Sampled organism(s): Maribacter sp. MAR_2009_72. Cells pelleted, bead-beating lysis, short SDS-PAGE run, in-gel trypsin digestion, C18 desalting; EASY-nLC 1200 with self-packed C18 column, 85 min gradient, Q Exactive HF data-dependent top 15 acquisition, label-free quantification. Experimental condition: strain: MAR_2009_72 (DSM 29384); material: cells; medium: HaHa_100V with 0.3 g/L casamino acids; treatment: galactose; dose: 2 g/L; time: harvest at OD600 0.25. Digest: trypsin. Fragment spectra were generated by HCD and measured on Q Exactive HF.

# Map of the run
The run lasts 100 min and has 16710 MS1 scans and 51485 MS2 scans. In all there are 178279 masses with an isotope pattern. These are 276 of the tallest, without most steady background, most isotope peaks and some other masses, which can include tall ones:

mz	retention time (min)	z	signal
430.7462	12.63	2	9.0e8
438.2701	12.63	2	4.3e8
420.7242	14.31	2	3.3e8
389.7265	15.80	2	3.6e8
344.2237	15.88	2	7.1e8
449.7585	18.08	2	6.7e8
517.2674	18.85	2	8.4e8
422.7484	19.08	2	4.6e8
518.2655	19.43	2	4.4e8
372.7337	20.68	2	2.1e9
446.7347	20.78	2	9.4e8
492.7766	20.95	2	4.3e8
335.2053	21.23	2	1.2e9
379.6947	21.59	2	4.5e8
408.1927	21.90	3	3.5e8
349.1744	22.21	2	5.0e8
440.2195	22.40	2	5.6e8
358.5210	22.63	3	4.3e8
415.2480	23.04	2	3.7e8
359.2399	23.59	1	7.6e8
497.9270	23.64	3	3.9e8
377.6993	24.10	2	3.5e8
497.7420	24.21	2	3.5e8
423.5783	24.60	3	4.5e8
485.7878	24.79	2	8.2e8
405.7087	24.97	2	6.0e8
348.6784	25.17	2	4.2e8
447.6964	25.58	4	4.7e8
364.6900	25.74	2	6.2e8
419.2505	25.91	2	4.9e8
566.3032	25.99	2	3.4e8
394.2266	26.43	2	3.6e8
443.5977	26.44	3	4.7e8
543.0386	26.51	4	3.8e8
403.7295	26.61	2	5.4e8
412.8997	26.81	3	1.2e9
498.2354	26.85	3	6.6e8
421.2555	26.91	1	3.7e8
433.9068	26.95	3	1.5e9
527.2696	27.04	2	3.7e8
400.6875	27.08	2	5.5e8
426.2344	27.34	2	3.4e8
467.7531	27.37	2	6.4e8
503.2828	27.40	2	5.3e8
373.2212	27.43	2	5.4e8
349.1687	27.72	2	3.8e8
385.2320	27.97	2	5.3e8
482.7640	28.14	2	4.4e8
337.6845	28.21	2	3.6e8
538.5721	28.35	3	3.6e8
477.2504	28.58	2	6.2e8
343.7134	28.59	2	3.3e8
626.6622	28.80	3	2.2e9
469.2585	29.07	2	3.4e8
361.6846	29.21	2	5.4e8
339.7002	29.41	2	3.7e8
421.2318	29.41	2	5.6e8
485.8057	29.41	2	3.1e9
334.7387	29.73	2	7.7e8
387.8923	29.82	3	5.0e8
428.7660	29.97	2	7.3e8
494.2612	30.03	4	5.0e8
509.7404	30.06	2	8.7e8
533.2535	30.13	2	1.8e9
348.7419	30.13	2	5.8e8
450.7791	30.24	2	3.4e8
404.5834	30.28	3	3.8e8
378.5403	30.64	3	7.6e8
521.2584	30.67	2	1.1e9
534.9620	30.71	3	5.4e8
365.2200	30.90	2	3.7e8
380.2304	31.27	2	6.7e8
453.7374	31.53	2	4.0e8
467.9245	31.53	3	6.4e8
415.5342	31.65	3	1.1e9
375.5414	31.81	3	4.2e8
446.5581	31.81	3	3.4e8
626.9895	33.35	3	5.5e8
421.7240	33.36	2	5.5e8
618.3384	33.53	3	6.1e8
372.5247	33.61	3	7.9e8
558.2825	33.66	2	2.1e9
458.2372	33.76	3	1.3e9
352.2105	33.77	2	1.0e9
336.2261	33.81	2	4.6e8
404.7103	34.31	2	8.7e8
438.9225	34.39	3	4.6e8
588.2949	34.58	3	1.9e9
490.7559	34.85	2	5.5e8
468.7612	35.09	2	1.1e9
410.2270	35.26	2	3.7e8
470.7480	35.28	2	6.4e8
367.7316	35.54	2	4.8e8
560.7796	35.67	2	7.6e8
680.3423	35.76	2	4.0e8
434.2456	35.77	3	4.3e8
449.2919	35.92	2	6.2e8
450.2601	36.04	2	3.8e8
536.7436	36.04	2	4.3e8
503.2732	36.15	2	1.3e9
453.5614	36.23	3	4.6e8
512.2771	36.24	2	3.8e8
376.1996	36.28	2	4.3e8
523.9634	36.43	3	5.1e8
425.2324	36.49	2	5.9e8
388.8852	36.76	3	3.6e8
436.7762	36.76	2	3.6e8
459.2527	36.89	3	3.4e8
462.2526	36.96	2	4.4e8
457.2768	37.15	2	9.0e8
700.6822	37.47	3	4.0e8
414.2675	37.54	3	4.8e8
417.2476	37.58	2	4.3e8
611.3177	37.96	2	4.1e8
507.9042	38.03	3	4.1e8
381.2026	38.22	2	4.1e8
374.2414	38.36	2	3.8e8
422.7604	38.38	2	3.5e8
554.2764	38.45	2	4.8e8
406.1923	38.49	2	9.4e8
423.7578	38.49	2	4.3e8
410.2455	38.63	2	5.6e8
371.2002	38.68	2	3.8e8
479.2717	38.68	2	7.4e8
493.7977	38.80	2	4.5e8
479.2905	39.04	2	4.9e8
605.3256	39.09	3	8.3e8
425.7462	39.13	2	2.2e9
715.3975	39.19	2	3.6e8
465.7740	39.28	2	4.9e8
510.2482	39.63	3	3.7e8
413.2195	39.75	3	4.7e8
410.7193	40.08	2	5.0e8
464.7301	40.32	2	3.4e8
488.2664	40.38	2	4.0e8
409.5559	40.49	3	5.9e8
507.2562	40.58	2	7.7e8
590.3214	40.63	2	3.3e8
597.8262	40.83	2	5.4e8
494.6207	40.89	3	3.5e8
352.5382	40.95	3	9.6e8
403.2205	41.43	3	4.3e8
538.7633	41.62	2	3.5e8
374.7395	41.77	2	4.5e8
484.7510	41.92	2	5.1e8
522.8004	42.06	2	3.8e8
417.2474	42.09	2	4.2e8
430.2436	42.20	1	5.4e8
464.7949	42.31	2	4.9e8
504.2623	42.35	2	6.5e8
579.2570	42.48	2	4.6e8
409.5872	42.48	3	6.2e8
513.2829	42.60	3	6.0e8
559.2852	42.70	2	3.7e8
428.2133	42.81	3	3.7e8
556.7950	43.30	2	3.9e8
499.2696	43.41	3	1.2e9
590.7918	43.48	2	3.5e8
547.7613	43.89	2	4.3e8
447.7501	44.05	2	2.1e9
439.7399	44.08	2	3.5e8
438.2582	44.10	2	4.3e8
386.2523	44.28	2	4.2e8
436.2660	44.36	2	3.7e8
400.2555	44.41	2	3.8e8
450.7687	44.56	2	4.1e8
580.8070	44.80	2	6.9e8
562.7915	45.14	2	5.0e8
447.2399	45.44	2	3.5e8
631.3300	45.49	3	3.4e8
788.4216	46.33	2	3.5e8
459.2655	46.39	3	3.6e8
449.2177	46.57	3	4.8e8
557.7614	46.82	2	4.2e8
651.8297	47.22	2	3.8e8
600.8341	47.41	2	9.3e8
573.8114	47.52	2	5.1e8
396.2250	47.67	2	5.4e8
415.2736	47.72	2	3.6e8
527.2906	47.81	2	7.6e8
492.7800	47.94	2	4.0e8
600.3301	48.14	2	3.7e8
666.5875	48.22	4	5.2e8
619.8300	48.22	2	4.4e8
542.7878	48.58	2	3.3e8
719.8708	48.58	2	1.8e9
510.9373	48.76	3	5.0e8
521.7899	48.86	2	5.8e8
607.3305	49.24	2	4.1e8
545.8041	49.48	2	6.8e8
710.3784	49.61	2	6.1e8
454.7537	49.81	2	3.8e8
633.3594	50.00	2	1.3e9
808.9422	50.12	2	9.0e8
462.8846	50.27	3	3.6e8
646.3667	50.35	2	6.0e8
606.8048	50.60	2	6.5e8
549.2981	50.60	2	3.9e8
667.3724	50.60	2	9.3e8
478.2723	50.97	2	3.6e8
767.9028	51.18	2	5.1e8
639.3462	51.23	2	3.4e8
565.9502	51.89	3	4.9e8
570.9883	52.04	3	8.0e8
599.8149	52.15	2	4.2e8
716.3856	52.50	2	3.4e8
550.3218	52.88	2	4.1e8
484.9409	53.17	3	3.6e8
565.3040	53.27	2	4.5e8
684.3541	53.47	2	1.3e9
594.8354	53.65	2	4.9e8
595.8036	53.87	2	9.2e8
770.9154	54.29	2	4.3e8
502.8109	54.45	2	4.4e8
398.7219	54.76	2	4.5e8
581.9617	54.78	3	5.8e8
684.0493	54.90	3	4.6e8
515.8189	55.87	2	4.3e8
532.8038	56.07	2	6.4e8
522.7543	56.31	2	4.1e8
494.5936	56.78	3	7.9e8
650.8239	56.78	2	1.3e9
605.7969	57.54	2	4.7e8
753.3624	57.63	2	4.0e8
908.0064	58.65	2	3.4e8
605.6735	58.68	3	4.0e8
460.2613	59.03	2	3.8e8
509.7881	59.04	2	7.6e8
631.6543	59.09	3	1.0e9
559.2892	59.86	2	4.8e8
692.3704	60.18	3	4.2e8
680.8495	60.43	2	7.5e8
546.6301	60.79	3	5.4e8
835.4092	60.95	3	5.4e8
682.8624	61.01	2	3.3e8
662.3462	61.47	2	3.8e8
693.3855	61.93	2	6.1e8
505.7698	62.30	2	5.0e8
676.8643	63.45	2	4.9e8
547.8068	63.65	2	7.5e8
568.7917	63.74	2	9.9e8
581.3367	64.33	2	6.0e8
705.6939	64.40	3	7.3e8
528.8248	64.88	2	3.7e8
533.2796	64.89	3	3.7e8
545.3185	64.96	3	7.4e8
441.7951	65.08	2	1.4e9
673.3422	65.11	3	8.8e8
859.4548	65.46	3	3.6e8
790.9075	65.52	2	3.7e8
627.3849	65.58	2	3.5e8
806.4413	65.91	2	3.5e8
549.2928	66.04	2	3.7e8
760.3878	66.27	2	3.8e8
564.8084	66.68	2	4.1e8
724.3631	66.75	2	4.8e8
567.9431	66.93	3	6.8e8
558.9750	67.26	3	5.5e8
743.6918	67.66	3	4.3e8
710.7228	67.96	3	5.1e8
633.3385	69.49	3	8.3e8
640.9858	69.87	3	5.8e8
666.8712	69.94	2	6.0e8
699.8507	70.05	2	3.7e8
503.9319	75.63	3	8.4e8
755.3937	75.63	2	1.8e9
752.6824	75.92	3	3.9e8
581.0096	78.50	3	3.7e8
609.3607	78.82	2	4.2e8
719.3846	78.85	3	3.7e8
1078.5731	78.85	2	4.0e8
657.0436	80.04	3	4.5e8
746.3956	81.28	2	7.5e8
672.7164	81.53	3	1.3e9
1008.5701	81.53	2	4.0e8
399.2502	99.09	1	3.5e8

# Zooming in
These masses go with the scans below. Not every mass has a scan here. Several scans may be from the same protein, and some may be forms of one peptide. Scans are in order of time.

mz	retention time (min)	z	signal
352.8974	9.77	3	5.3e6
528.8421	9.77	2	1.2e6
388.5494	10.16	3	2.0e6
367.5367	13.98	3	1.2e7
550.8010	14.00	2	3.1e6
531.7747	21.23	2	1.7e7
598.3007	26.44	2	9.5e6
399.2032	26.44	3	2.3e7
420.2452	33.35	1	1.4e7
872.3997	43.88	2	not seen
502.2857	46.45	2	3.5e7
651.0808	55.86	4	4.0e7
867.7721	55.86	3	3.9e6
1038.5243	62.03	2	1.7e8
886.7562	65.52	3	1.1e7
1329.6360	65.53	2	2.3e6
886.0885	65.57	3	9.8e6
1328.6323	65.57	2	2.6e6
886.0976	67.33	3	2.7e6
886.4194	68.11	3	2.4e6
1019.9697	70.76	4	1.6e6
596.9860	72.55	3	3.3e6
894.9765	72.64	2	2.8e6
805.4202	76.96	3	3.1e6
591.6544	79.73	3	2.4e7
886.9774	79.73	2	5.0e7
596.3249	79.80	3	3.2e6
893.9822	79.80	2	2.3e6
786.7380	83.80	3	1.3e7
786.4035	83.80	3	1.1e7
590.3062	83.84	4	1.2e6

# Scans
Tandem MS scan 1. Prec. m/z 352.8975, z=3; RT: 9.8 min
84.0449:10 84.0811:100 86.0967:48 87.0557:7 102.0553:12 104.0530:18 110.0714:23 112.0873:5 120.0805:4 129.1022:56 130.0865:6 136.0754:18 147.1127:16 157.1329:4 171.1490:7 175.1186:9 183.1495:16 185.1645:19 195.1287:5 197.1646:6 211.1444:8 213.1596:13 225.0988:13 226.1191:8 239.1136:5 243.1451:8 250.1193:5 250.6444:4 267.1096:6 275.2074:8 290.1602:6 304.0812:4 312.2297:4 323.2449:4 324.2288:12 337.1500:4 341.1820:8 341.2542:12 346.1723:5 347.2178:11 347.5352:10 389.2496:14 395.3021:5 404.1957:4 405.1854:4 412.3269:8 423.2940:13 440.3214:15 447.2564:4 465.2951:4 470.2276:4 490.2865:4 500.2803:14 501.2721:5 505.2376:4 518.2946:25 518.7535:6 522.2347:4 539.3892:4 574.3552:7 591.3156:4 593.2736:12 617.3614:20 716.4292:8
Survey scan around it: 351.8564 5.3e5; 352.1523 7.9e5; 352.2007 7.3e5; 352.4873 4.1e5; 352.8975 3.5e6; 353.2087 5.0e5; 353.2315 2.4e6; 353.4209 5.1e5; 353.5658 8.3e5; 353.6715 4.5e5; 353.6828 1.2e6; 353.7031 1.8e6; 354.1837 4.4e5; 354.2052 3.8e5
Putative peptide: KVLVVENKK (confidence 0.99)
Labelled peaks:
mz,ion
84.08,imm K-17
129.10,y1-18
86.10,imm L/I
518.29,y4
617.36,y5
147.11,y1
440.32,b4
500.28,y4-18
389.25,y3
423.29,b4-17
324.23,b3-17
102.06,imm E
341.25,b3
347.22,precursor-17^3
84.04,imm E-18
275.21,y2
211.14,b2-17
716.43,y6
412.33,a4
87.06,imm N
130.09,y1-17
195.13,y3^2
323.24,b3-18
539.39,b5
312.23,VLV internal
250.64,y4-18^2

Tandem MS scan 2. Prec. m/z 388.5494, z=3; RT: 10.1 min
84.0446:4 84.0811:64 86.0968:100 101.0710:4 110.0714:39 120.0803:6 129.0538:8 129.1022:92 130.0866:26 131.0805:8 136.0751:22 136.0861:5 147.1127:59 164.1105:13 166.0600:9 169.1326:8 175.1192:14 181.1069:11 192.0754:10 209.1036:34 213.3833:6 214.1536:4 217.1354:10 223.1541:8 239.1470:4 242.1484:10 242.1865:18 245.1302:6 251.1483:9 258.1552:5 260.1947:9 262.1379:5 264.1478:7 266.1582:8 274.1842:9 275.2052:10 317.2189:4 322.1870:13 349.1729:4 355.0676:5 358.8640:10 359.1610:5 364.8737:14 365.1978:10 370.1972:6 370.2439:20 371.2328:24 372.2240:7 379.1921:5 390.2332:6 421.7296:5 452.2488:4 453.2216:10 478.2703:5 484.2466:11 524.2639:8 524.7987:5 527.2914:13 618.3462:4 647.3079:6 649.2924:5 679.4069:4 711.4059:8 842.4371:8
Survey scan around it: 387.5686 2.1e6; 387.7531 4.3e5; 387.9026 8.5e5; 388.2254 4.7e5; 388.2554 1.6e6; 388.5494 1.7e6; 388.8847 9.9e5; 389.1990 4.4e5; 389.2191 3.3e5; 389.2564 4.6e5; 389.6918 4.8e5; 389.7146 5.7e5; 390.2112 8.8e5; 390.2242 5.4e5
Putative peptide: AHIMAIHKDK (confidence 0.99)
Labelled peaks:
mz,ion
86.10,imm L/I
129.10,y1-18
84.08,imm K-17
147.11,y1
110.07,imm H
209.10,b2
130.09,y1-17
322.19,b3
527.29,y4
181.11,a2
453.22,b4
524.26,b5
711.41,y6
372.22,y3-18
264.15,y4^2
390.23,y3
262.14,y2
478.27,y8^2
421.73,y7^2

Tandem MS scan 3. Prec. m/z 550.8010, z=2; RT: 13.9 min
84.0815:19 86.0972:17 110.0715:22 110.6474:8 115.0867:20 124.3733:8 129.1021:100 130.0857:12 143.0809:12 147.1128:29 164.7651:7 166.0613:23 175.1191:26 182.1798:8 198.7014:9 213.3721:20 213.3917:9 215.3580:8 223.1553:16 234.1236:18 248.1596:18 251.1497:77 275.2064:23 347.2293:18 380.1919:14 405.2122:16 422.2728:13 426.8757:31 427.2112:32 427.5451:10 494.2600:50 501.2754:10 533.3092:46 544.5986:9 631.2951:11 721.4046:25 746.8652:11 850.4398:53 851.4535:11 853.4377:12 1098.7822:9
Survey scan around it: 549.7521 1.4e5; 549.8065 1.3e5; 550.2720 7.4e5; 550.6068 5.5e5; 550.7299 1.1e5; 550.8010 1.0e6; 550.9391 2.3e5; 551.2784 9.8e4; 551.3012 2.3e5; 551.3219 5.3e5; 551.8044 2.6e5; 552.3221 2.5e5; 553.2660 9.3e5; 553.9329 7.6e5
Putative peptide: LHESTSVVTK (confidence 0.99)
Labelled peaks:
mz,ion
129.10,y1-18
251.15,b2
850.44,y8
494.26,y9^2
147.11,y1
721.40,y7
110.07,imm H
84.08,imm K-17
248.16,y2
347.23,y3
86.10,imm L/I
223.16,a2
380.19,b3
853.44,b8
130.09,y1-17

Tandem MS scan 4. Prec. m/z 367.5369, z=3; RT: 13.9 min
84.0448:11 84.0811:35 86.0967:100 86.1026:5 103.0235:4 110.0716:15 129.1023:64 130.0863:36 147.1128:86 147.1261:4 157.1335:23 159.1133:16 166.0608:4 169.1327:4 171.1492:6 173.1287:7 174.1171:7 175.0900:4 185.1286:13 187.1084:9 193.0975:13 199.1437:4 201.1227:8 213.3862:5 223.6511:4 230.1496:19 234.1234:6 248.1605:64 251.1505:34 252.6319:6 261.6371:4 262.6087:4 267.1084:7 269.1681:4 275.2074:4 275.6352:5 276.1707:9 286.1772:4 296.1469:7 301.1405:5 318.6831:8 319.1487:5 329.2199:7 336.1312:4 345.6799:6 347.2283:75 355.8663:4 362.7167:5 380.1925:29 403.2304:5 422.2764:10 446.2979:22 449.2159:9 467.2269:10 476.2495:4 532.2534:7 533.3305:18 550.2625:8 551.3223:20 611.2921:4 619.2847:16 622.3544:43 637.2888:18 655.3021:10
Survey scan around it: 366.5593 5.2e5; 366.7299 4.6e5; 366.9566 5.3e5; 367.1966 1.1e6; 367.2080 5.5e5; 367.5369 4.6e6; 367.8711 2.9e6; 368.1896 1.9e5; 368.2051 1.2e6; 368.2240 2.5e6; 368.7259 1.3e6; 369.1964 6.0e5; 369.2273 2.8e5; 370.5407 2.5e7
The same neutral mass as scan 3, at another charge and at about the same time. The peaks in common include scan 3's b2, b3, y1, y2 and y3.
Putative peptide: LHESTSVVTK (confidence 0.99)
Labelled peaks:
mz,ion
86.10,imm L/I
147.11,y1
347.23,y3
129.10,y1-18
248.16,y2
130.09,y1-17
84.08,imm K-17
251.15,b2
380.19,b3
446.30,y4
230.15,y2-18
533.33,y5
637.29,b6-18
159.11,SV-28 internal
110.07,imm H
84.04,imm E-18
655.30,b6
467.23,b4
449.22,b4-18
187.11,SV internal
550.26,b5-18
201.12,VT internal
174.12,y3^2
173.13,VT-28 internal
329.22,y3-18
267.11,HE internal
171.15,VV-28 internal
275.64,b5-18^2
319.15,b6-18^2
223.65,y4^2
199.14,VV internal
286.18,SVV internal

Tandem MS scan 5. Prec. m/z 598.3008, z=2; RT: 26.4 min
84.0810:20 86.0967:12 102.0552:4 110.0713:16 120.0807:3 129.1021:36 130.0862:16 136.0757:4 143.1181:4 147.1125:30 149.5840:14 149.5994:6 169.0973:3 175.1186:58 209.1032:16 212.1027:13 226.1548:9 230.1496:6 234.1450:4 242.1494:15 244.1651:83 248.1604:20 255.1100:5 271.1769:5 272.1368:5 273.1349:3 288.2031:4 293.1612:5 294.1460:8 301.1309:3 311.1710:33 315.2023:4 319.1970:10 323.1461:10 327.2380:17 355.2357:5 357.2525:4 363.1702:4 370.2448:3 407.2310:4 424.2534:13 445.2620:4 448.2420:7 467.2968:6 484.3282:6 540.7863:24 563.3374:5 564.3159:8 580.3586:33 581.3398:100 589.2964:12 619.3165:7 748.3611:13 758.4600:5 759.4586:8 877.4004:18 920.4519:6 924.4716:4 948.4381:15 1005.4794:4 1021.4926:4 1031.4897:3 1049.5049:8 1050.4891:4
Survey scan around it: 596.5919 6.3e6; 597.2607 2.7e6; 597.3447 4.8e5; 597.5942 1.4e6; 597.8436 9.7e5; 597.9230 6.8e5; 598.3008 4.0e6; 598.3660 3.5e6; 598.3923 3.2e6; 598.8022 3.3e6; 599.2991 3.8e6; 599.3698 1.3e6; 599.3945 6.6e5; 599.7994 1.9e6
Putative peptide: DRYAIEEATK (confidence 0.99)
Labelled peaks:
mz,ion
129.10,y1-18
147.11,y1
540.79,y9^2
248.16,y2
84.08,imm K-17
877.40,b7
130.09,y1-17
948.44,b8
748.36,b6
86.10,imm L/I
589.30,precursor-18^2
319.20,y3
1049.50,b9
619.32,b5
448.24,y4
230.15,y2-18
920.45,a8
272.14,b2
255.11,b2-17
1021.49,a9
102.06,imm E
136.08,imm Y
924.47,y8
1031.49,b9-18

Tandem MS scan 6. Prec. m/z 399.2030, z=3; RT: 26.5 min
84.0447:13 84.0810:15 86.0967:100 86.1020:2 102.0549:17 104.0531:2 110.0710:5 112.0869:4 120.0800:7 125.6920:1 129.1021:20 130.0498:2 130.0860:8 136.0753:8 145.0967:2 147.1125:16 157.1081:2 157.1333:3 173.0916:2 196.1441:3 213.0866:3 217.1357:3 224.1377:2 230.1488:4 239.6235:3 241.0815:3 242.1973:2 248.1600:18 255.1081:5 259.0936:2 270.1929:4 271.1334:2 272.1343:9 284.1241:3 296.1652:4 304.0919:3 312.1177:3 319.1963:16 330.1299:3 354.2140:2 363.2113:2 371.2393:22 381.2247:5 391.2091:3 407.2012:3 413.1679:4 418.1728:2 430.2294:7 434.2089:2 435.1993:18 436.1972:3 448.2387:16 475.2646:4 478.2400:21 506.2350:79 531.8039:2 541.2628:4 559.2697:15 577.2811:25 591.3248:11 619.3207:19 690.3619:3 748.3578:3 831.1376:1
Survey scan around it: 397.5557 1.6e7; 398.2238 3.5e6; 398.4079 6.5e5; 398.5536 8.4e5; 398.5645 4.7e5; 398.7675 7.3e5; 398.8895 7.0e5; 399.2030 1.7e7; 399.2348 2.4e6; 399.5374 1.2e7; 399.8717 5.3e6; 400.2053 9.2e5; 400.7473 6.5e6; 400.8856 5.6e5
The same neutral mass as scan 5, at another charge and at about the same time. Recurring here: that scan's b2, b5, b6, y1, y2, y3 and y4.
Putative peptide: DRYAIEEATK (confidence 0.99)
Labelled peaks:
mz,ion
86.10,imm L/I
506.24,b4
577.28,y5
478.24,a4
129.10,y1-18
619.32,b5
248.16,y2
435.20,b3
102.05,imm E
147.11,y1
319.20,y3
448.24,y4
559.27,y5-18
84.08,imm K-17
84.04,imm E-18
591.32,a5
272.13,b2
130.09,y1-17
136.08,imm Y
430.23,y4-18
255.11,b2-17
230.15,y2-18
112.09,imm R-17
241.08,EE-18 internal
330.13,EEA internal
312.12,EEA-18 internal
407.20,a3
391.21,RYA internal
748.36,b6
690.36,y6
145.10,AT-28 internal
173.09,AT internal
418.17,b3-17
259.09,EE internal

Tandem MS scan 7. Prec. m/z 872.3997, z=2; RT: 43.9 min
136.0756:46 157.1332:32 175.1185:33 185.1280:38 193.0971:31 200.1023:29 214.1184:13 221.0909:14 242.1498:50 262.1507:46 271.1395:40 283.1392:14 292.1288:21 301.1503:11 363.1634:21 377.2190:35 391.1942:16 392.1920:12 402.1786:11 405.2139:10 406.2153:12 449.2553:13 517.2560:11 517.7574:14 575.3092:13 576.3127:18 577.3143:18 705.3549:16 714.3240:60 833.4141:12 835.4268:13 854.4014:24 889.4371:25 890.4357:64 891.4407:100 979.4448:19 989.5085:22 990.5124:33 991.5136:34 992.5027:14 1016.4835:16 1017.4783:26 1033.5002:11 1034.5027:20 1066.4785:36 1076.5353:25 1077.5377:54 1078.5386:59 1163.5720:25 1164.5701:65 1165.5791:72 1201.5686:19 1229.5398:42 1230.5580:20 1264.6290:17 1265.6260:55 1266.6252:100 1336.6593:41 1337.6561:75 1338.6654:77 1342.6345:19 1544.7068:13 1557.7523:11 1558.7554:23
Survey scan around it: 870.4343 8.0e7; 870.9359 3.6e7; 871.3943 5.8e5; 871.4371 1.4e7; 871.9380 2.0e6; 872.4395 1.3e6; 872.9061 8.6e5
Putative peptide: AQAMLYSGLNSNSEMK (confidence 0.90)
Labelled peaks:
mz,ion
136.08,imm Y
1229.54,y11
271.14,b3
1066.48,y10
200.10,b2
1342.63,y12
979.44,y9
1544.71,y14
402.18,b4

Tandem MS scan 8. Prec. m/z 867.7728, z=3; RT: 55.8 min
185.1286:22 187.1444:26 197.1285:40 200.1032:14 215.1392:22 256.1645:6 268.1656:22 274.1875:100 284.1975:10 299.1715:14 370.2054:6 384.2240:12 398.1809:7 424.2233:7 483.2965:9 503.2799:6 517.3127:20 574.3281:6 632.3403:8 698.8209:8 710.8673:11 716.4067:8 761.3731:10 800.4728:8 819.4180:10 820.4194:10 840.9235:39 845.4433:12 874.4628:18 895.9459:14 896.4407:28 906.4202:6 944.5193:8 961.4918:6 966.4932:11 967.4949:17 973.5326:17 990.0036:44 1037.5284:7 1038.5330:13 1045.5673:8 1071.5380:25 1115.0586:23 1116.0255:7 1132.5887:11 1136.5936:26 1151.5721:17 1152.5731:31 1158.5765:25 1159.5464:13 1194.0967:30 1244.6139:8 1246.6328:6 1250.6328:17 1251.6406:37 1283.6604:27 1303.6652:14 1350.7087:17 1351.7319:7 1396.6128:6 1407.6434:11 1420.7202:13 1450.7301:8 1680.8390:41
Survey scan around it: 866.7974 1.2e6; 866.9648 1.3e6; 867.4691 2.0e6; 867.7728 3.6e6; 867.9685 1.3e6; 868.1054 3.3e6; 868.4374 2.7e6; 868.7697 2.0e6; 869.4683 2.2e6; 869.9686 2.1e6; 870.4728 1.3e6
Putative peptide: LTASSYGLQPYHFYVIEDKDVR (confidence 0.99)
Labelled peaks:
mz,ion
274.19,y2
990.00,y16^2
1680.84,y13
197.13,b2-18
840.92,y13^2
1194.10,y20^2
896.44,y14-17^2
1283.66,y10
187.14,a2
1136.59,y9
1158.58,y19^2
1071.54,y17^2
1115.06,y18^2
268.17,b3-18
215.14,b2
517.31,y4
874.46,y7
973.53,y8
895.95,y14-18^2
299.17,GLQ internal
1420.72,y11
710.87,y11^2
761.37,y6
1244.61,y21^2
632.34,y5
398.18,PYH internal
961.49,y15^2

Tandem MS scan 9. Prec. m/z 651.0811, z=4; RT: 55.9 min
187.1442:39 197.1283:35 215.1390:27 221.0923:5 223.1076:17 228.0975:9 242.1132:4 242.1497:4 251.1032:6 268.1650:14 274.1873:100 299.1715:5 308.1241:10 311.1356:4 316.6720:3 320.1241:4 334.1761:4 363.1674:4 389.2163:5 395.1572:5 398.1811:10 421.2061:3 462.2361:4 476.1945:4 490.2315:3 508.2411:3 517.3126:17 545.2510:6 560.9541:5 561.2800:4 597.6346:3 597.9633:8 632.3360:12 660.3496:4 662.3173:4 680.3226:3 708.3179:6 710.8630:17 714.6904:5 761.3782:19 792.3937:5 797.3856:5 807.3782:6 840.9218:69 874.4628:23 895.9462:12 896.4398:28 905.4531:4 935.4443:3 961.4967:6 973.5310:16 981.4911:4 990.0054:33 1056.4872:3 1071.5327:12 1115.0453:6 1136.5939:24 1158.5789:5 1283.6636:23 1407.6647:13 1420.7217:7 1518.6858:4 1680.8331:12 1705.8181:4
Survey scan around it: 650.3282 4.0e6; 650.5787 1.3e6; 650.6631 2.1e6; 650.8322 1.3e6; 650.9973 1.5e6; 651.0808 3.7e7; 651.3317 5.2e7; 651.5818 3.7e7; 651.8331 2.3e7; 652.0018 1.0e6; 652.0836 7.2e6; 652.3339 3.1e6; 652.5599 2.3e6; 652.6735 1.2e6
Same neutral mass as scan 8, in a different charge state and at about the same time. Recurring here: that scan's y11^2, y13, y13^2, y15^2, y16^2, y17^2, y18^2 and y19^2.
Putative peptide: LTASSYGLQPYHFYVIEDKDVR (confidence 0.99)
Labelled peaks:
mz,ion
274.19,y2
840.92,y13^2
187.14,a2
197.13,b2-18
990.01,y16^2
896.44,y14-17^2
215.14,b2
1136.59,y9
874.46,y7
1283.66,y10
761.38,y6
710.86,y11^2
517.31,y4
223.11,SY-28 internal
973.53,y8
268.17,b3-18
1071.53,y17^2
1680.83,y13
632.34,y5
895.95,y14-18^2
398.18,PYH internal
308.12,SYG internal
1420.72,y11
545.25,PYHF internal
1115.05,y18^2
961.50,y15^2
807.38,PYHFYV internal
708.32,PYHFY internal
251.10,SY internal
792.39,y12^2
1158.58,y19^2
389.22,y3
395.16,SSYG internal
714.69,y17^3
560.95,y13^3
299.17,GLQ internal
221.09,YG internal
334.18,YGL internal
242.15,LQ internal
981.49,y16-17^2
462.24,YGLQ internal
662.32,b7-18
680.32,b7
421.21,SYGL internal
316.67,y5^2

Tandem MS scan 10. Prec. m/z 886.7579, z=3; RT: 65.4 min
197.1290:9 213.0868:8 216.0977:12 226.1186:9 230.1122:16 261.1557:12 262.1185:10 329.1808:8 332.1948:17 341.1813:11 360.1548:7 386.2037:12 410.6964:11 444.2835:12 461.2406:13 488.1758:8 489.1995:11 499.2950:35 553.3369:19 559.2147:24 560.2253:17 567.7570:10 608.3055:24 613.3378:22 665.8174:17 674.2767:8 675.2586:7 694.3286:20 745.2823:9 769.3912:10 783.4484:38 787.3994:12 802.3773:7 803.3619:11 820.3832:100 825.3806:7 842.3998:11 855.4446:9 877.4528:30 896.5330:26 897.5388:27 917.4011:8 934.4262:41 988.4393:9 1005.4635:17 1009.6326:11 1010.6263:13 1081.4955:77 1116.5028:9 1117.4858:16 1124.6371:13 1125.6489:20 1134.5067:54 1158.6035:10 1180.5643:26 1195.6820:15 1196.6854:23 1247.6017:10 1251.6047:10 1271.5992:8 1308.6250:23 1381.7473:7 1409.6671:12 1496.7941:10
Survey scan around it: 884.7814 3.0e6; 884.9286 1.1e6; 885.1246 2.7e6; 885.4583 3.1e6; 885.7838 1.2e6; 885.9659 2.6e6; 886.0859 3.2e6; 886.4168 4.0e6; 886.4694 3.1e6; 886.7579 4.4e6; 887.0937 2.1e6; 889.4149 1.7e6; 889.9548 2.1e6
Putative peptide: VASQINDNYEITGAVFNPDFEANK as its M+2 isotope (confidence 0.99)
Labelled peaks:
mz,ion
820.38,y7
1081.50,y9
1134.51,b10
934.43,y8
1180.56,y10
608.31,y5
1308.63,y12
613.34,b6
332.19,y3
1005.46,b9
1117.49,b10-17
230.11,TGA internal
461.24,y4
1409.67,y13
386.20,b4
261.16,y2
216.10,SQ internal
842.40,b8
489.20,PDFE internal
410.70,y7^2
803.36,y7-17
1247.60,b11
1251.60,y11
262.12,FN internal
988.44,b9-17
1116.50,b10-18
213.09,PD internal
329.18,SQI internal
674.28,PDFEAN internal
917.40,y8-17
825.38,b8-17
802.38,y7-18
360.15,PDF internal

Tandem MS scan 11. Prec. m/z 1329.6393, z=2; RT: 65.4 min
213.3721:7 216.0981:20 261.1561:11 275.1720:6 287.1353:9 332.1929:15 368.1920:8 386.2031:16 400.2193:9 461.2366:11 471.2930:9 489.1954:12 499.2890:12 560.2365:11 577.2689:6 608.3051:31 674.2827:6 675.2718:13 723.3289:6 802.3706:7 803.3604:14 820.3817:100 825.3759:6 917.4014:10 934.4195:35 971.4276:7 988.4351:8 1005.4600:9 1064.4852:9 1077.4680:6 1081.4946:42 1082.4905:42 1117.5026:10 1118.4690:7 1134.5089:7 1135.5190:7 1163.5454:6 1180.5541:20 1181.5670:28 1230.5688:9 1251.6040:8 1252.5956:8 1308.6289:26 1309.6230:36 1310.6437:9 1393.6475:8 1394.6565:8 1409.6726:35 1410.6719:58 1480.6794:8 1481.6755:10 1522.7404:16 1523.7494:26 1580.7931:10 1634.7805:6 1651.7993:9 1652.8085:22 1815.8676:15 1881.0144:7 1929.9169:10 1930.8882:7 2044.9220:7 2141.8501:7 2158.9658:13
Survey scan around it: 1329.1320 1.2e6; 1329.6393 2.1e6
Putative peptide: VASQINDNYEITGAVFNPDFEANK as its M+2 isotope (confidence 0.90) or VASQINDN[+0.9840]YEITGAVFNPDFEANK as its M+1 isotope (confidence 0.05)
Labelled peaks (top candidate):
mz,ion
820.38,y7
1410.67,y13 M+1
1082.49,y9 M+1
1081.49,y9
1309.62,y12 M+1
934.42,y8
1409.67,y13
608.31,y5
1181.57,y10 M+1
1523.75,y14 M+1
1308.63,y12
1652.81,y15 M+1
216.10,SQ internal
1180.55,y10
1522.74,y14
386.20,b4
332.19,y3
803.36,y7-17
499.29,b5
489.20,PDFE internal
261.16,y2
461.24,y4
560.24,PDFEA internal
917.40,y8-17
400.22,ASQI internal
1005.46,b9
1230.57,b11-17
287.14,ASQ internal
471.29,a5
1651.80,y15
988.44,b9-17
368.19,b4-18
1251.60,y11
1135.52,b10 M+1
802.37,y7-18
1134.51,b10
825.38,b8-17
1634.78,y15-17
1163.55,y10-17
674.28,PDFEAN internal
723.33,y6

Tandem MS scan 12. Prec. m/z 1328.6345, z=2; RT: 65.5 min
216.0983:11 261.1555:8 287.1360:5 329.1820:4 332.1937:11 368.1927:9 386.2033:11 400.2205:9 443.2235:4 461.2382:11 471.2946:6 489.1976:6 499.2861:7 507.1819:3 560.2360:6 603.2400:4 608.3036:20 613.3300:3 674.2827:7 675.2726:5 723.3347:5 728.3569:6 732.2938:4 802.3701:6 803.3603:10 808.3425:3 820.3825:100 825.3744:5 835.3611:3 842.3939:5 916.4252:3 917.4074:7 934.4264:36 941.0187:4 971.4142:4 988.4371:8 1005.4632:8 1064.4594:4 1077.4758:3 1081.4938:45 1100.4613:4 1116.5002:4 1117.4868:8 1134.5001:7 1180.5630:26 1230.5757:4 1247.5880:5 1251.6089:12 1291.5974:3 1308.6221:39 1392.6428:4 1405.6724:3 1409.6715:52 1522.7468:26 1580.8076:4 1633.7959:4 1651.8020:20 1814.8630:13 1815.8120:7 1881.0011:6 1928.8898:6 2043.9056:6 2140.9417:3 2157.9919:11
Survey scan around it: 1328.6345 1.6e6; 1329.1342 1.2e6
Putative peptide: VASQINDNYEITGAVFNPDFEANK (confidence 0.99)
Labelled peaks:
mz,ion
820.38,y7
1409.67,y13
1081.49,y9
1308.62,y12
934.43,y8
1180.56,y10
1522.75,y14
1651.80,y15
608.30,y5
1814.86,y16
1251.61,y11
332.19,y3
2157.99,y19
216.10,SQ internal
461.24,y4
386.20,b4
803.36,y7-17
368.19,b4-18
400.22,ASQI internal
1117.49,b10-17
1005.46,b9
261.16,y2
988.44,b9-17
499.29,b5
917.41,y8-17
674.28,PDFEAN internal
1134.50,b10
1928.89,y17
2043.91,y18
802.37,y7-18
489.20,PDFE internal
728.36,b7
560.24,PDFEA internal
471.29,a5
287.14,ASQ internal
825.37,b8-17
723.33,y6
1247.59,b11
842.39,b8
1230.58,b11-17
1633.80,y15-18
443.22,y4-18
329.18,SQI internal
1116.50,b10-18
1392.64,y13-17
1064.46,y9-17
613.33,b6
507.18,NDNY internal
916.43,y8-18
1405.67,b13
1291.60,y12-17
2140.94,y19-17

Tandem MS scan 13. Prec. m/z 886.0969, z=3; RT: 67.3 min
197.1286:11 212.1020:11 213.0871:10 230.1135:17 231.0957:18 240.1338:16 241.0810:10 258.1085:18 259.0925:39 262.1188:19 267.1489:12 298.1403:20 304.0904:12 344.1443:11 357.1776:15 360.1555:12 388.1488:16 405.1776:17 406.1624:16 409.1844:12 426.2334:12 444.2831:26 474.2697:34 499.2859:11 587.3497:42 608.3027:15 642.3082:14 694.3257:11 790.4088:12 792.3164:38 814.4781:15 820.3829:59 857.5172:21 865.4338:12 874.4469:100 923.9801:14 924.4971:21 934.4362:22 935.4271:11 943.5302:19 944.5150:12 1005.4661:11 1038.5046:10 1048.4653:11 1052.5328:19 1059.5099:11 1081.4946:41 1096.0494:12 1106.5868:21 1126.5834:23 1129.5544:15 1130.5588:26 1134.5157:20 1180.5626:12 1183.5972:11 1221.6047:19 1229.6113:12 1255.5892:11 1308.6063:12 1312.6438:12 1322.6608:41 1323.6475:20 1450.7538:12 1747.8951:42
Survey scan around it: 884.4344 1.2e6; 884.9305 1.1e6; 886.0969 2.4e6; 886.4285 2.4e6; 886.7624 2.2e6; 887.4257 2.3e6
The same neutral mass as scan 12, at another charge, but 2 min later. The peaks in common include that scan's b9, b10, y5, y7, y8, y9, y10 and y12.
Putative peptide: VASQINDNYEITGAVFNPDFEANK (confidence 0.90)
Labelled peaks:
mz,ion
820.38,y7
1081.49,y9
934.44,y8
1134.52,b10
240.13,b3-18
608.30,y5
1180.56,y10
1308.61,y12
1005.47,b9
499.29,b5

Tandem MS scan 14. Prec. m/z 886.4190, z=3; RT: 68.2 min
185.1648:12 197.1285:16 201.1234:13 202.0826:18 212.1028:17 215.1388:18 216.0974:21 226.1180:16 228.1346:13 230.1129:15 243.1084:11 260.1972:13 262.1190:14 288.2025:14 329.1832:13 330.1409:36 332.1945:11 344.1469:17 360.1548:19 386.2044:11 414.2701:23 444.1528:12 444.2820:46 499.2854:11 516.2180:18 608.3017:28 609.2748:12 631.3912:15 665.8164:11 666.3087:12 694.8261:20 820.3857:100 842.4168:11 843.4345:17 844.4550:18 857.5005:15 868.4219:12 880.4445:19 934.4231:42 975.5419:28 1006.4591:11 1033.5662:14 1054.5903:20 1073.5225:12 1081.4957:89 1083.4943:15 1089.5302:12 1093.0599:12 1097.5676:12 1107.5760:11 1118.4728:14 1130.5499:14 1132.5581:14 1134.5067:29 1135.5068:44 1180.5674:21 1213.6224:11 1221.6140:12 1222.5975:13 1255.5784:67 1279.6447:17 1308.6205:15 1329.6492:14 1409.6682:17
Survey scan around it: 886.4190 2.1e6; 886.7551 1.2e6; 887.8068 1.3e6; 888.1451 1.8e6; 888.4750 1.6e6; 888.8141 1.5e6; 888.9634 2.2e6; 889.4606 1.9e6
Putative peptide: VASQINDNYEITGAVFNPDFEANK as its M+1 isotope (confidence 0.35) or VASQINDN[+0.9840]YEITGAVFNPDFEANK (confidence 0.25) or VASQIN[+0.9840]DNYEITGAVFNPDFEANK (confidence 0.25)
Labelled peaks (top candidate):
mz,ion
820.39,y7
1081.50,y9
1135.51,b10 M+1
934.42,y8
1134.51,b10
608.30,y5
1180.57,y10
360.15,PDF internal
1409.67,y13
212.10,TGA-18 internal
1308.62,y12
230.11,TGA internal
329.18,SQI internal
228.13,GAV internal
332.19,y3
499.29,b5
386.20,b4

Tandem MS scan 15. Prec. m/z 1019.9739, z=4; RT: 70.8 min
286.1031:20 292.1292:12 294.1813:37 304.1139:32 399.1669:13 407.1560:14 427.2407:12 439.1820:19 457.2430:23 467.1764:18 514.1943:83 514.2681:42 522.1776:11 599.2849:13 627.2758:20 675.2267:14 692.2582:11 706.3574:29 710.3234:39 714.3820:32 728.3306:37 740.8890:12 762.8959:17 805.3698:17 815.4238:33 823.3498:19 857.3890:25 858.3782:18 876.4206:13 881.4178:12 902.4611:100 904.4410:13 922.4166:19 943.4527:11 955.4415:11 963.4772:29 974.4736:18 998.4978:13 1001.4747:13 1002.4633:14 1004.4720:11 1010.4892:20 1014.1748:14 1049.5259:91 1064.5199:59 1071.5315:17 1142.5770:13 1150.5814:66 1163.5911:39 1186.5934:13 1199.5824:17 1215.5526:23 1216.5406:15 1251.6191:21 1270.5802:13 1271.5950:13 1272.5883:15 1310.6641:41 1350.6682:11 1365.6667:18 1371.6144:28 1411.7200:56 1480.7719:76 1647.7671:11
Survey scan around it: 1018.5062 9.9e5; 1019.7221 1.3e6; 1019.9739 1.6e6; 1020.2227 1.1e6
Putative peptide: STDYQDLVTGNGYQTNHQIGVSGGSENTTFSTSIGYFK as its M+3 isotope (confidence 0.55) or STDYQDLVTGN[+0.9840]GYQTNHQIGVSGGSENTTFSTSIGYFK as its M+2 isotope (confidence 0.25) or STDYQDLVTGNGYQTN[+0.9840]HQIGVSGGSENTTFSTSIGYFK as its M+2 isotope (confidence 0.05)
Labelled peaks (top candidate):
mz,ion
902.46,y8
1049.53,y9
1150.58,y10
514.27,y4
294.18,y2
815.42,y7
714.38,y6
304.11,b3
457.24,y3
1251.62,y11
286.10,b3-18
922.42,b8
439.18,a4
823.35,b7
467.18,b4
1365.67,y12
407.16,DYQ internal
692.26,b6-18

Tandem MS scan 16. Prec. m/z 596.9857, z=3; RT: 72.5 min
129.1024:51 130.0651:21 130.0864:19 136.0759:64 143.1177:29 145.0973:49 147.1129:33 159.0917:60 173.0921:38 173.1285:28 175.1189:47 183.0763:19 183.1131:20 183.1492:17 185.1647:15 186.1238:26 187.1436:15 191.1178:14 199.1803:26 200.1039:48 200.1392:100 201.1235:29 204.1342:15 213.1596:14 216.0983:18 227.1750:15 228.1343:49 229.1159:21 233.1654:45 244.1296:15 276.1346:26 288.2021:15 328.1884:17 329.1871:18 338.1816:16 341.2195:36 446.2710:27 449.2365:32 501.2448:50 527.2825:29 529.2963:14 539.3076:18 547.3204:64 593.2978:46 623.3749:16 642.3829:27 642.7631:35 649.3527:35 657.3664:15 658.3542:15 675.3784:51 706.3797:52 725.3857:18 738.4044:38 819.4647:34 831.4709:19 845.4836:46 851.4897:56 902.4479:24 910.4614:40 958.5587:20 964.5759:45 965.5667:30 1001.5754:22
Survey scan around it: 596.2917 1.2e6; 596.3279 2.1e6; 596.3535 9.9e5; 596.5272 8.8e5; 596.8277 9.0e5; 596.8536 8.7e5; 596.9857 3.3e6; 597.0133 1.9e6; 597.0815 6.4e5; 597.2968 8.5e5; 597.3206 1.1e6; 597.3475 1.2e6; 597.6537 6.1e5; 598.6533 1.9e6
Putative peptide: AQIDVIDSQLIEM[+15.9949]LGK (confidence 0.90)
Labelled peaks:
mz,ion
706.38,y6
129.10,y1-18
200.10,b2
593.30,y5
819.46,y7
147.11,y1
527.28,b5
642.38,y6-64
186.12,y2-18
183.08,b2-17
130.09,y1-17
204.13,y2
529.30,y5-64
Probably co-isolated: FLDDKLVLGLQTSIAR (3+), giving y1 175.12, y4 446.27, y5 547.32, y6 675.38, y8 845.48

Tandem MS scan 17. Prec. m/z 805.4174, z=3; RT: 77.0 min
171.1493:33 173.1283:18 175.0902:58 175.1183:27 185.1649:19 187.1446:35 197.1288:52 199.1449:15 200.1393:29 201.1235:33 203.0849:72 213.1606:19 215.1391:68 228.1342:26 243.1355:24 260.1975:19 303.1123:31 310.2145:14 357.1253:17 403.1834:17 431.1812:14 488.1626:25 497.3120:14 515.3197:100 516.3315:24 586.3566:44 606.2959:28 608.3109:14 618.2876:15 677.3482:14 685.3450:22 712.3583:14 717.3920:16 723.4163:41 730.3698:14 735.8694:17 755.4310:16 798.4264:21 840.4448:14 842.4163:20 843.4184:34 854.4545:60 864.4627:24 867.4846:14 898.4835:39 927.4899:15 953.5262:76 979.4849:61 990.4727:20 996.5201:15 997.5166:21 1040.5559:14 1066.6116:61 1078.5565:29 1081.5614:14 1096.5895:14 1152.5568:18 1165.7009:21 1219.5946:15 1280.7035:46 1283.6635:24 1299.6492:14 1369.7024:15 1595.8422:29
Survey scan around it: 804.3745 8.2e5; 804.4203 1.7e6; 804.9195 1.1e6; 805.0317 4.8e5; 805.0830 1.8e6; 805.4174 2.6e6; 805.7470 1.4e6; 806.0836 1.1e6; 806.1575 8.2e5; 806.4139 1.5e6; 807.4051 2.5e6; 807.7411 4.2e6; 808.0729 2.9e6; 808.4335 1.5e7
Putative peptide: MAMGNLSLSDIDVIVMHAPGTIK as its M+1 isotope (confidence 0.99)
Labelled peaks:
mz,ion
515.32,y5
953.53,y9
203.08,b2
215.14,TI internal
1066.61,y10
854.45,y8
175.09,a2
197.13,TI-18 internal
1280.70,y12
586.36,y6
723.42,y7
898.48,y17^2
187.14,TI-28 internal
201.12,y4-17^2
303.11,MGN internal
1595.84,y15
200.14,NL-28 internal
228.13,NL internal
488.16,b5-17
798.43,y15^2
260.20,y2
213.16,VI internal
185.16,VI-28 internal
403.18,SLSD internal
1040.56,y20^2
497.31,y5-18

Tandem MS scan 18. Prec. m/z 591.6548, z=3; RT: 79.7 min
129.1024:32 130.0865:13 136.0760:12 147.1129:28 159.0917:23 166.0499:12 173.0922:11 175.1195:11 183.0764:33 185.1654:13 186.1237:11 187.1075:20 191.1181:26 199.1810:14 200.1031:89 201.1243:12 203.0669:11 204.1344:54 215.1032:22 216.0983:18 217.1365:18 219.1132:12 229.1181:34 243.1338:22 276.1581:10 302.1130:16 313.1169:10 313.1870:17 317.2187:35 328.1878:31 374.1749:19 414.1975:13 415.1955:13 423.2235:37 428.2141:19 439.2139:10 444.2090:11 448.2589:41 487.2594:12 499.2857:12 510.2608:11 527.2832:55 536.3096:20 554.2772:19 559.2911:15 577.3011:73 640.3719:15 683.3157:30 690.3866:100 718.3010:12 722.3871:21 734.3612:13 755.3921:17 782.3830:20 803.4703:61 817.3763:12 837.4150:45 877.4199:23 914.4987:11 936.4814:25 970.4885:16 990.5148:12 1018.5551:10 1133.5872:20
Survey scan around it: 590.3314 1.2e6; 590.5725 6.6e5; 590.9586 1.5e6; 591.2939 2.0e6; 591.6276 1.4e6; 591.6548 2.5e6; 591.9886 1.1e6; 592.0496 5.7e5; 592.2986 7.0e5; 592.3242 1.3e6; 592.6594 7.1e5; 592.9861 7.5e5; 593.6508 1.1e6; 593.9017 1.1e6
Relative to scan 16, the neutral mass is about 15.99 Da lighter. Shared peaks include that scan's b2, b5, y1 and y2. Shifted by that mass: scan 16's y5 to 577.30, y6 to 690.39, y7 to 803.47.
Putative peptide: AQIDVIDSQLIEMLGK (confidence 0.99)
Labelled peaks:
mz,ion
690.39,y6
200.10,b2
577.30,y5
803.47,y7
527.28,b5
204.13,y2
448.26,y4
317.22,y3
229.12,ID internal
183.08,b2-17
129.10,y1-18
328.19,IDV internal
147.11,y1
243.13,IE internal
215.10,DV internal
187.11,y2-17
1133.59,y10
374.17,IEM internal
428.21,b4
216.10,SQ internal
755.39,b7
313.19,b3
970.49,b9
559.29,y5-18
640.37,b6
130.09,y1-17
499.29,a5
487.26,LIEM internal
201.12,ID-28 internal
914.50,y8-17
444.21,IDSQ internal
186.12,y2-18
510.26,b5-17
203.07,DS internal
1018.56,y9

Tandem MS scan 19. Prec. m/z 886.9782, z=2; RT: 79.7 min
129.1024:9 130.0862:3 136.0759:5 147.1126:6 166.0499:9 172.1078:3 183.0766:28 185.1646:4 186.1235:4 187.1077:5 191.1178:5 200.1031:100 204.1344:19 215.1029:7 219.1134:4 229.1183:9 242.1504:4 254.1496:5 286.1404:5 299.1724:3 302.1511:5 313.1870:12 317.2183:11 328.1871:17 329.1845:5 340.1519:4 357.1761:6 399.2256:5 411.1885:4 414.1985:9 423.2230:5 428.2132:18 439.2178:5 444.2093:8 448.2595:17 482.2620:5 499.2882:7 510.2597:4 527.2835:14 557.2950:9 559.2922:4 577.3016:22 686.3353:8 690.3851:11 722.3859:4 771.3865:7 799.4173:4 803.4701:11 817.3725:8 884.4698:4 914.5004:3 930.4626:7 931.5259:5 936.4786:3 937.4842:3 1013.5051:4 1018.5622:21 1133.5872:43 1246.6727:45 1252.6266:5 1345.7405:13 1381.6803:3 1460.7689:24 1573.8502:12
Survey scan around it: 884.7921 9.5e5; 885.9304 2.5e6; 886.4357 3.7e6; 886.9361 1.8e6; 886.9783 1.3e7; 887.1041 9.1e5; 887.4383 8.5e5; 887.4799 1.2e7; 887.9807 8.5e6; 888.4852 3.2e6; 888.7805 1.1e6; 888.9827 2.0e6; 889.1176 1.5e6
Same neutral mass as scan 18, in a different charge state and at about the same time. The peaks in common include scan 18's y2, y3, y4, y5, y6, y7, y9 and y10.
Putative peptide: AQIDVIDSQLIEMLGK (confidence 0.99)
Labelled peaks:
mz,ion
200.10,b2
1246.67,y11
1133.59,y10
183.08,b2-17
1460.77,y13
577.30,y5
1018.56,y9
204.13,y2
428.21,b4
328.19,IDV internal
448.26,y4
527.28,b5
1345.74,y12
1573.85,y14
313.19,b3
690.39,y6
317.22,y3
803.47,y7
229.12,ID internal
129.10,y1-18
444.21,IDSQ internal
499.29,a5
215.10,DV internal
147.11,y1
357.18,QID internal
187.11,y2-17
302.15,MLG internal
329.18,SQL internal
931.53,y8
411.19,b4-17
510.26,b5-17
559.29,y5-18
186.12,y2-18
242.15,QI internal
914.50,y8-17
130.09,y1-17
172.11,a2

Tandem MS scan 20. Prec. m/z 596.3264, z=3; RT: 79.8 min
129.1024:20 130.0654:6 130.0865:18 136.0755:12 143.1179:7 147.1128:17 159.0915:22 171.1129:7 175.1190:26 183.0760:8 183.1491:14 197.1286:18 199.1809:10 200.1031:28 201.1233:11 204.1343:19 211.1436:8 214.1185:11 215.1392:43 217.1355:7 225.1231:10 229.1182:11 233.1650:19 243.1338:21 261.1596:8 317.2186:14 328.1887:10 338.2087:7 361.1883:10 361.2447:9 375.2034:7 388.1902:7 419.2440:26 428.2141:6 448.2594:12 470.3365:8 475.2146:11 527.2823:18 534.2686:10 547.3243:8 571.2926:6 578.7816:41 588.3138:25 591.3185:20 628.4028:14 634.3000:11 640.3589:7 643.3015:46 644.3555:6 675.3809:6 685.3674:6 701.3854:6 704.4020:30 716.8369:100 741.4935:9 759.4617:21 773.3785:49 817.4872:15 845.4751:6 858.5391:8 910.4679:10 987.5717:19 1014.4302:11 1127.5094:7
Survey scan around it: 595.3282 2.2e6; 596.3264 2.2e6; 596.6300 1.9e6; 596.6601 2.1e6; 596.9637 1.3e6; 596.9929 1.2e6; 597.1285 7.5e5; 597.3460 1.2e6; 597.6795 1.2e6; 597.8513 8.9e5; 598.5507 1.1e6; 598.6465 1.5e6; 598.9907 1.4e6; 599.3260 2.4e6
Against scan 18, the neutral mass is about 14.01 Da heavier. The peaks in common include that scan's b2, b4, b5, y1, y2, y3 and y4. Shifted by that mass: that scan's y5 to 591.32, y6 to 704.40, y7 to 817.49.
Putative peptide: AQIDVIDSQLIE[+14.0157]MLGK (confidence 0.90)
Labelled peaks:
mz,ion
704.40,y6
200.10,b2
591.32,y5
129.10,y1-18
204.13,y2
130.09,y1-17
527.28,b5
147.11,y1
817.49,y7
317.22,y3
448.26,y4
328.19,IDV internal
183.08,b2-17
388.19,IE[+14.0157]M internal
428.21,b4

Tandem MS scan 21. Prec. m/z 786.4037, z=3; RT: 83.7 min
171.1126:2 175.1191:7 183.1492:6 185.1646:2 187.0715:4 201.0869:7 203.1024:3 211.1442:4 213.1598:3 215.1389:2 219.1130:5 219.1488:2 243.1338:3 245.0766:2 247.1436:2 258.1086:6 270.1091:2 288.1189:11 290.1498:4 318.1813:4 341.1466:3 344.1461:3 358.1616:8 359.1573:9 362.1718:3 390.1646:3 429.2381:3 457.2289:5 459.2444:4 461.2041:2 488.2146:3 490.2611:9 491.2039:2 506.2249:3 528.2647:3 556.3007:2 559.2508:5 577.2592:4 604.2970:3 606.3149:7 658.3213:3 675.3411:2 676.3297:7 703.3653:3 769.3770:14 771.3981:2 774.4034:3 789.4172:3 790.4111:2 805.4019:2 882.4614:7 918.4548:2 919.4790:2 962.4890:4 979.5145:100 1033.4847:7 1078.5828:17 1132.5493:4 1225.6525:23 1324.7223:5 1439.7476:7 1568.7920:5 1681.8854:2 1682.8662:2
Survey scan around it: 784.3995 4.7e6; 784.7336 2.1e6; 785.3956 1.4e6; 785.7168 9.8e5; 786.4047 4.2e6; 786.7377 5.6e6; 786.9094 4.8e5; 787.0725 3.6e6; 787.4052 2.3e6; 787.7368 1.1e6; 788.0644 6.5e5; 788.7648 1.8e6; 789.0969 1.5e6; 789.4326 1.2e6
Putative peptide: TGEAFAVLEDVFVPLYFFHR (confidence 0.99)
Labelled peaks:
mz,ion
979.51,y7
1225.65,y9
1078.58,y8
769.38,y5
288.12,b3
490.26,y7^2
359.16,b4
358.16,LED internal
606.31,y4
175.12,y1
201.09,EA internal
1033.48,b10
676.33,b7
1439.75,y11
882.46,y6
183.15,PL-28 internal
258.11,GEA internal
219.11,AF internal
1568.79,y12
457.23,VLED internal
559.25,b6-18
1324.72,y10
962.49,y7-17
577.26,b6
211.14,PL internal
459.24,y3
290.15,AFA internal
187.07,GE internal
318.18,FAV internal
1132.55,b11
658.32,b7-18
344.15,EDV internal
362.17,DVF internal
341.15,b4-18
789.42,b8
213.16,VL internal
506.22,b5
243.13,LE internal
488.21,b5-18
247.14,VF internal
245.08,ED internal
1681.89,y13
771.40,b8-18
805.40,PLYFFH internal
171.11,AV internal
219.15,VF-28 internal
185.16,VL-28 internal
270.11,b3-18
918.45,b9
215.14,LE-28 internal

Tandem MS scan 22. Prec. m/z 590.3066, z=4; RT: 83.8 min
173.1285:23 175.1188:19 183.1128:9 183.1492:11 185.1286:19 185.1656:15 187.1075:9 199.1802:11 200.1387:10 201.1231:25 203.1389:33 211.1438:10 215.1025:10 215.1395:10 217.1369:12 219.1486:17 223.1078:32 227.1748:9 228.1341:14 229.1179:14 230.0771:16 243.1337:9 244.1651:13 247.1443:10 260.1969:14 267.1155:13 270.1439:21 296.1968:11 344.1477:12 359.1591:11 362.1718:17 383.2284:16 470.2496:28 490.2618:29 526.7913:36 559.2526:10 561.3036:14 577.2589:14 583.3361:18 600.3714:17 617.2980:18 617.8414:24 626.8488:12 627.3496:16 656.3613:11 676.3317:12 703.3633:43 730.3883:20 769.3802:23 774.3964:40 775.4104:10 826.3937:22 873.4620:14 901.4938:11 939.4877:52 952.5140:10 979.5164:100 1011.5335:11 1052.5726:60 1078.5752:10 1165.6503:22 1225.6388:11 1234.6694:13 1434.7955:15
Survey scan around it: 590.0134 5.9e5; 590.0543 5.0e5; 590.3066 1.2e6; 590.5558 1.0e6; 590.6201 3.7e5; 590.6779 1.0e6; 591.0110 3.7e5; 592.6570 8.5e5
Putative peptide: TGEAFAVLEDVFVPLYFFHR as its M+1 isotope (confidence 0.90)
Labelled peaks:
mz,ion
979.52,y7
490.26,y7^2
769.38,y5
175.12,y1
362.17,DVF internal
561.30,y13^3
577.26,b6
344.15,EDV internal
676.33,b7
1225.64,y9
359.16,b4
1078.58,y8
559.25,b6-18

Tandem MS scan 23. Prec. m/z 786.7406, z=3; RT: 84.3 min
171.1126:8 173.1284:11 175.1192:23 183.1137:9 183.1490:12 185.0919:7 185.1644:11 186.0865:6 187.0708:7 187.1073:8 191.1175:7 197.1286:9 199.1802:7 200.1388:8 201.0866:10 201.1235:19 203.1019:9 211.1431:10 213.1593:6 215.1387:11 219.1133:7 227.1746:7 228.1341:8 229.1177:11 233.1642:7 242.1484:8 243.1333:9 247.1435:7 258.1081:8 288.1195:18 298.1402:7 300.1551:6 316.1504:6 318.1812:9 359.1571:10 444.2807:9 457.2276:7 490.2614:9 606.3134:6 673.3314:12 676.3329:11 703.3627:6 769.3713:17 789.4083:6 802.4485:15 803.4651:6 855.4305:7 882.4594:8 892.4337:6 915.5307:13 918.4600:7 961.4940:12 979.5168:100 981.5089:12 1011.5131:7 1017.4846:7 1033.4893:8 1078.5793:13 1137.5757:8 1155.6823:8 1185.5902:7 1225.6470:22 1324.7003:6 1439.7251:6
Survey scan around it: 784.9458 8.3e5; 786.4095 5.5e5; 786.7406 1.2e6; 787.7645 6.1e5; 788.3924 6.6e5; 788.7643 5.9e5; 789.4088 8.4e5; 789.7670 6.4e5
Putative peptide: TGEAFAVLEDVFVPLYFFHR as its M+1 isotope (confidence 0.99)
Labelled peaks:
mz,ion
979.52,y7
175.12,y1
1225.65,y9
288.12,b3
769.37,y5
1078.58,y8
676.33,b7
359.16,b4
318.18,FAV internal
490.26,y7^2
882.46,y6
1033.49,b10
258.11,GEA internal
918.46,b9
457.23,VLED internal
1439.73,y11
606.31,y4
789.41,b8
1324.70,y10

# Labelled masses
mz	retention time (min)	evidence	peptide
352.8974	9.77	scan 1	KVLVVENKK
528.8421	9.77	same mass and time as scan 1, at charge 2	KVLVVENKK
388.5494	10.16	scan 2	AHIMAIHKDK
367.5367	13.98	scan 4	LHESTSVVTK
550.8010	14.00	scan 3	LHESTSVVTK
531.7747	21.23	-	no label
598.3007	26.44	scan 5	DRYAIEEATK
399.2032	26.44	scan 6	DRYAIEEATK
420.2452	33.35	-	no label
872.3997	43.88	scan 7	AQAMLYSGLNSNSEMK
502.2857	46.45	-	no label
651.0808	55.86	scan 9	LTASSYGLQPYHFYVIEDKDVR
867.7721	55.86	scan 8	LTASSYGLQPYHFYVIEDKDVR
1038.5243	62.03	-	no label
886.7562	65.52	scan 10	VASQINDNYEITGAVFNPDFEANK as its M+2 isotope
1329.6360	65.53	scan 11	VASQINDNYEITGAVFNPDFEANK as its M+2 isotope
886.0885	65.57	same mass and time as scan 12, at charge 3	VASQINDNYEITGAVFNPDFEANK
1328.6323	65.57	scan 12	VASQINDNYEITGAVFNPDFEANK
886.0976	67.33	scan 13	VASQINDNYEITGAVFNPDFEANK
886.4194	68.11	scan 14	VASQINDNYEITGAVFNPDFEANK as its M+1 isotope (modification uncertain)
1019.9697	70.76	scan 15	STDYQDLVTGNGYQTNHQIGVSGGSENTTFSTSIGYFK as its M+3 isotope (uncertain)
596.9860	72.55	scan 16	AQIDVIDSQLIEM[+15.9949]LGK
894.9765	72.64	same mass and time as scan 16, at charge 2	AQIDVIDSQLIEM[+15.9949]LGK
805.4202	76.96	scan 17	MAMGNLSLSDIDVIVMHAPGTIK as its M+1 isotope
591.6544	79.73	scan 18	AQIDVIDSQLIEMLGK
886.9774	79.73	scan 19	AQIDVIDSQLIEMLGK
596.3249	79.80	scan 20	AQIDVIDSQLIE[+14.0157]MLGK
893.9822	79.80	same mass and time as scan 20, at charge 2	AQIDVIDSQLIE[+14.0157]MLGK
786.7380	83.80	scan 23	TGEAFAVLEDVFVPLYFFHR as its M+1 isotope
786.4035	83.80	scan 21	TGEAFAVLEDVFVPLYFFHR
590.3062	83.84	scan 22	TGEAFAVLEDVFVPLYFFHR as its M+1 isotope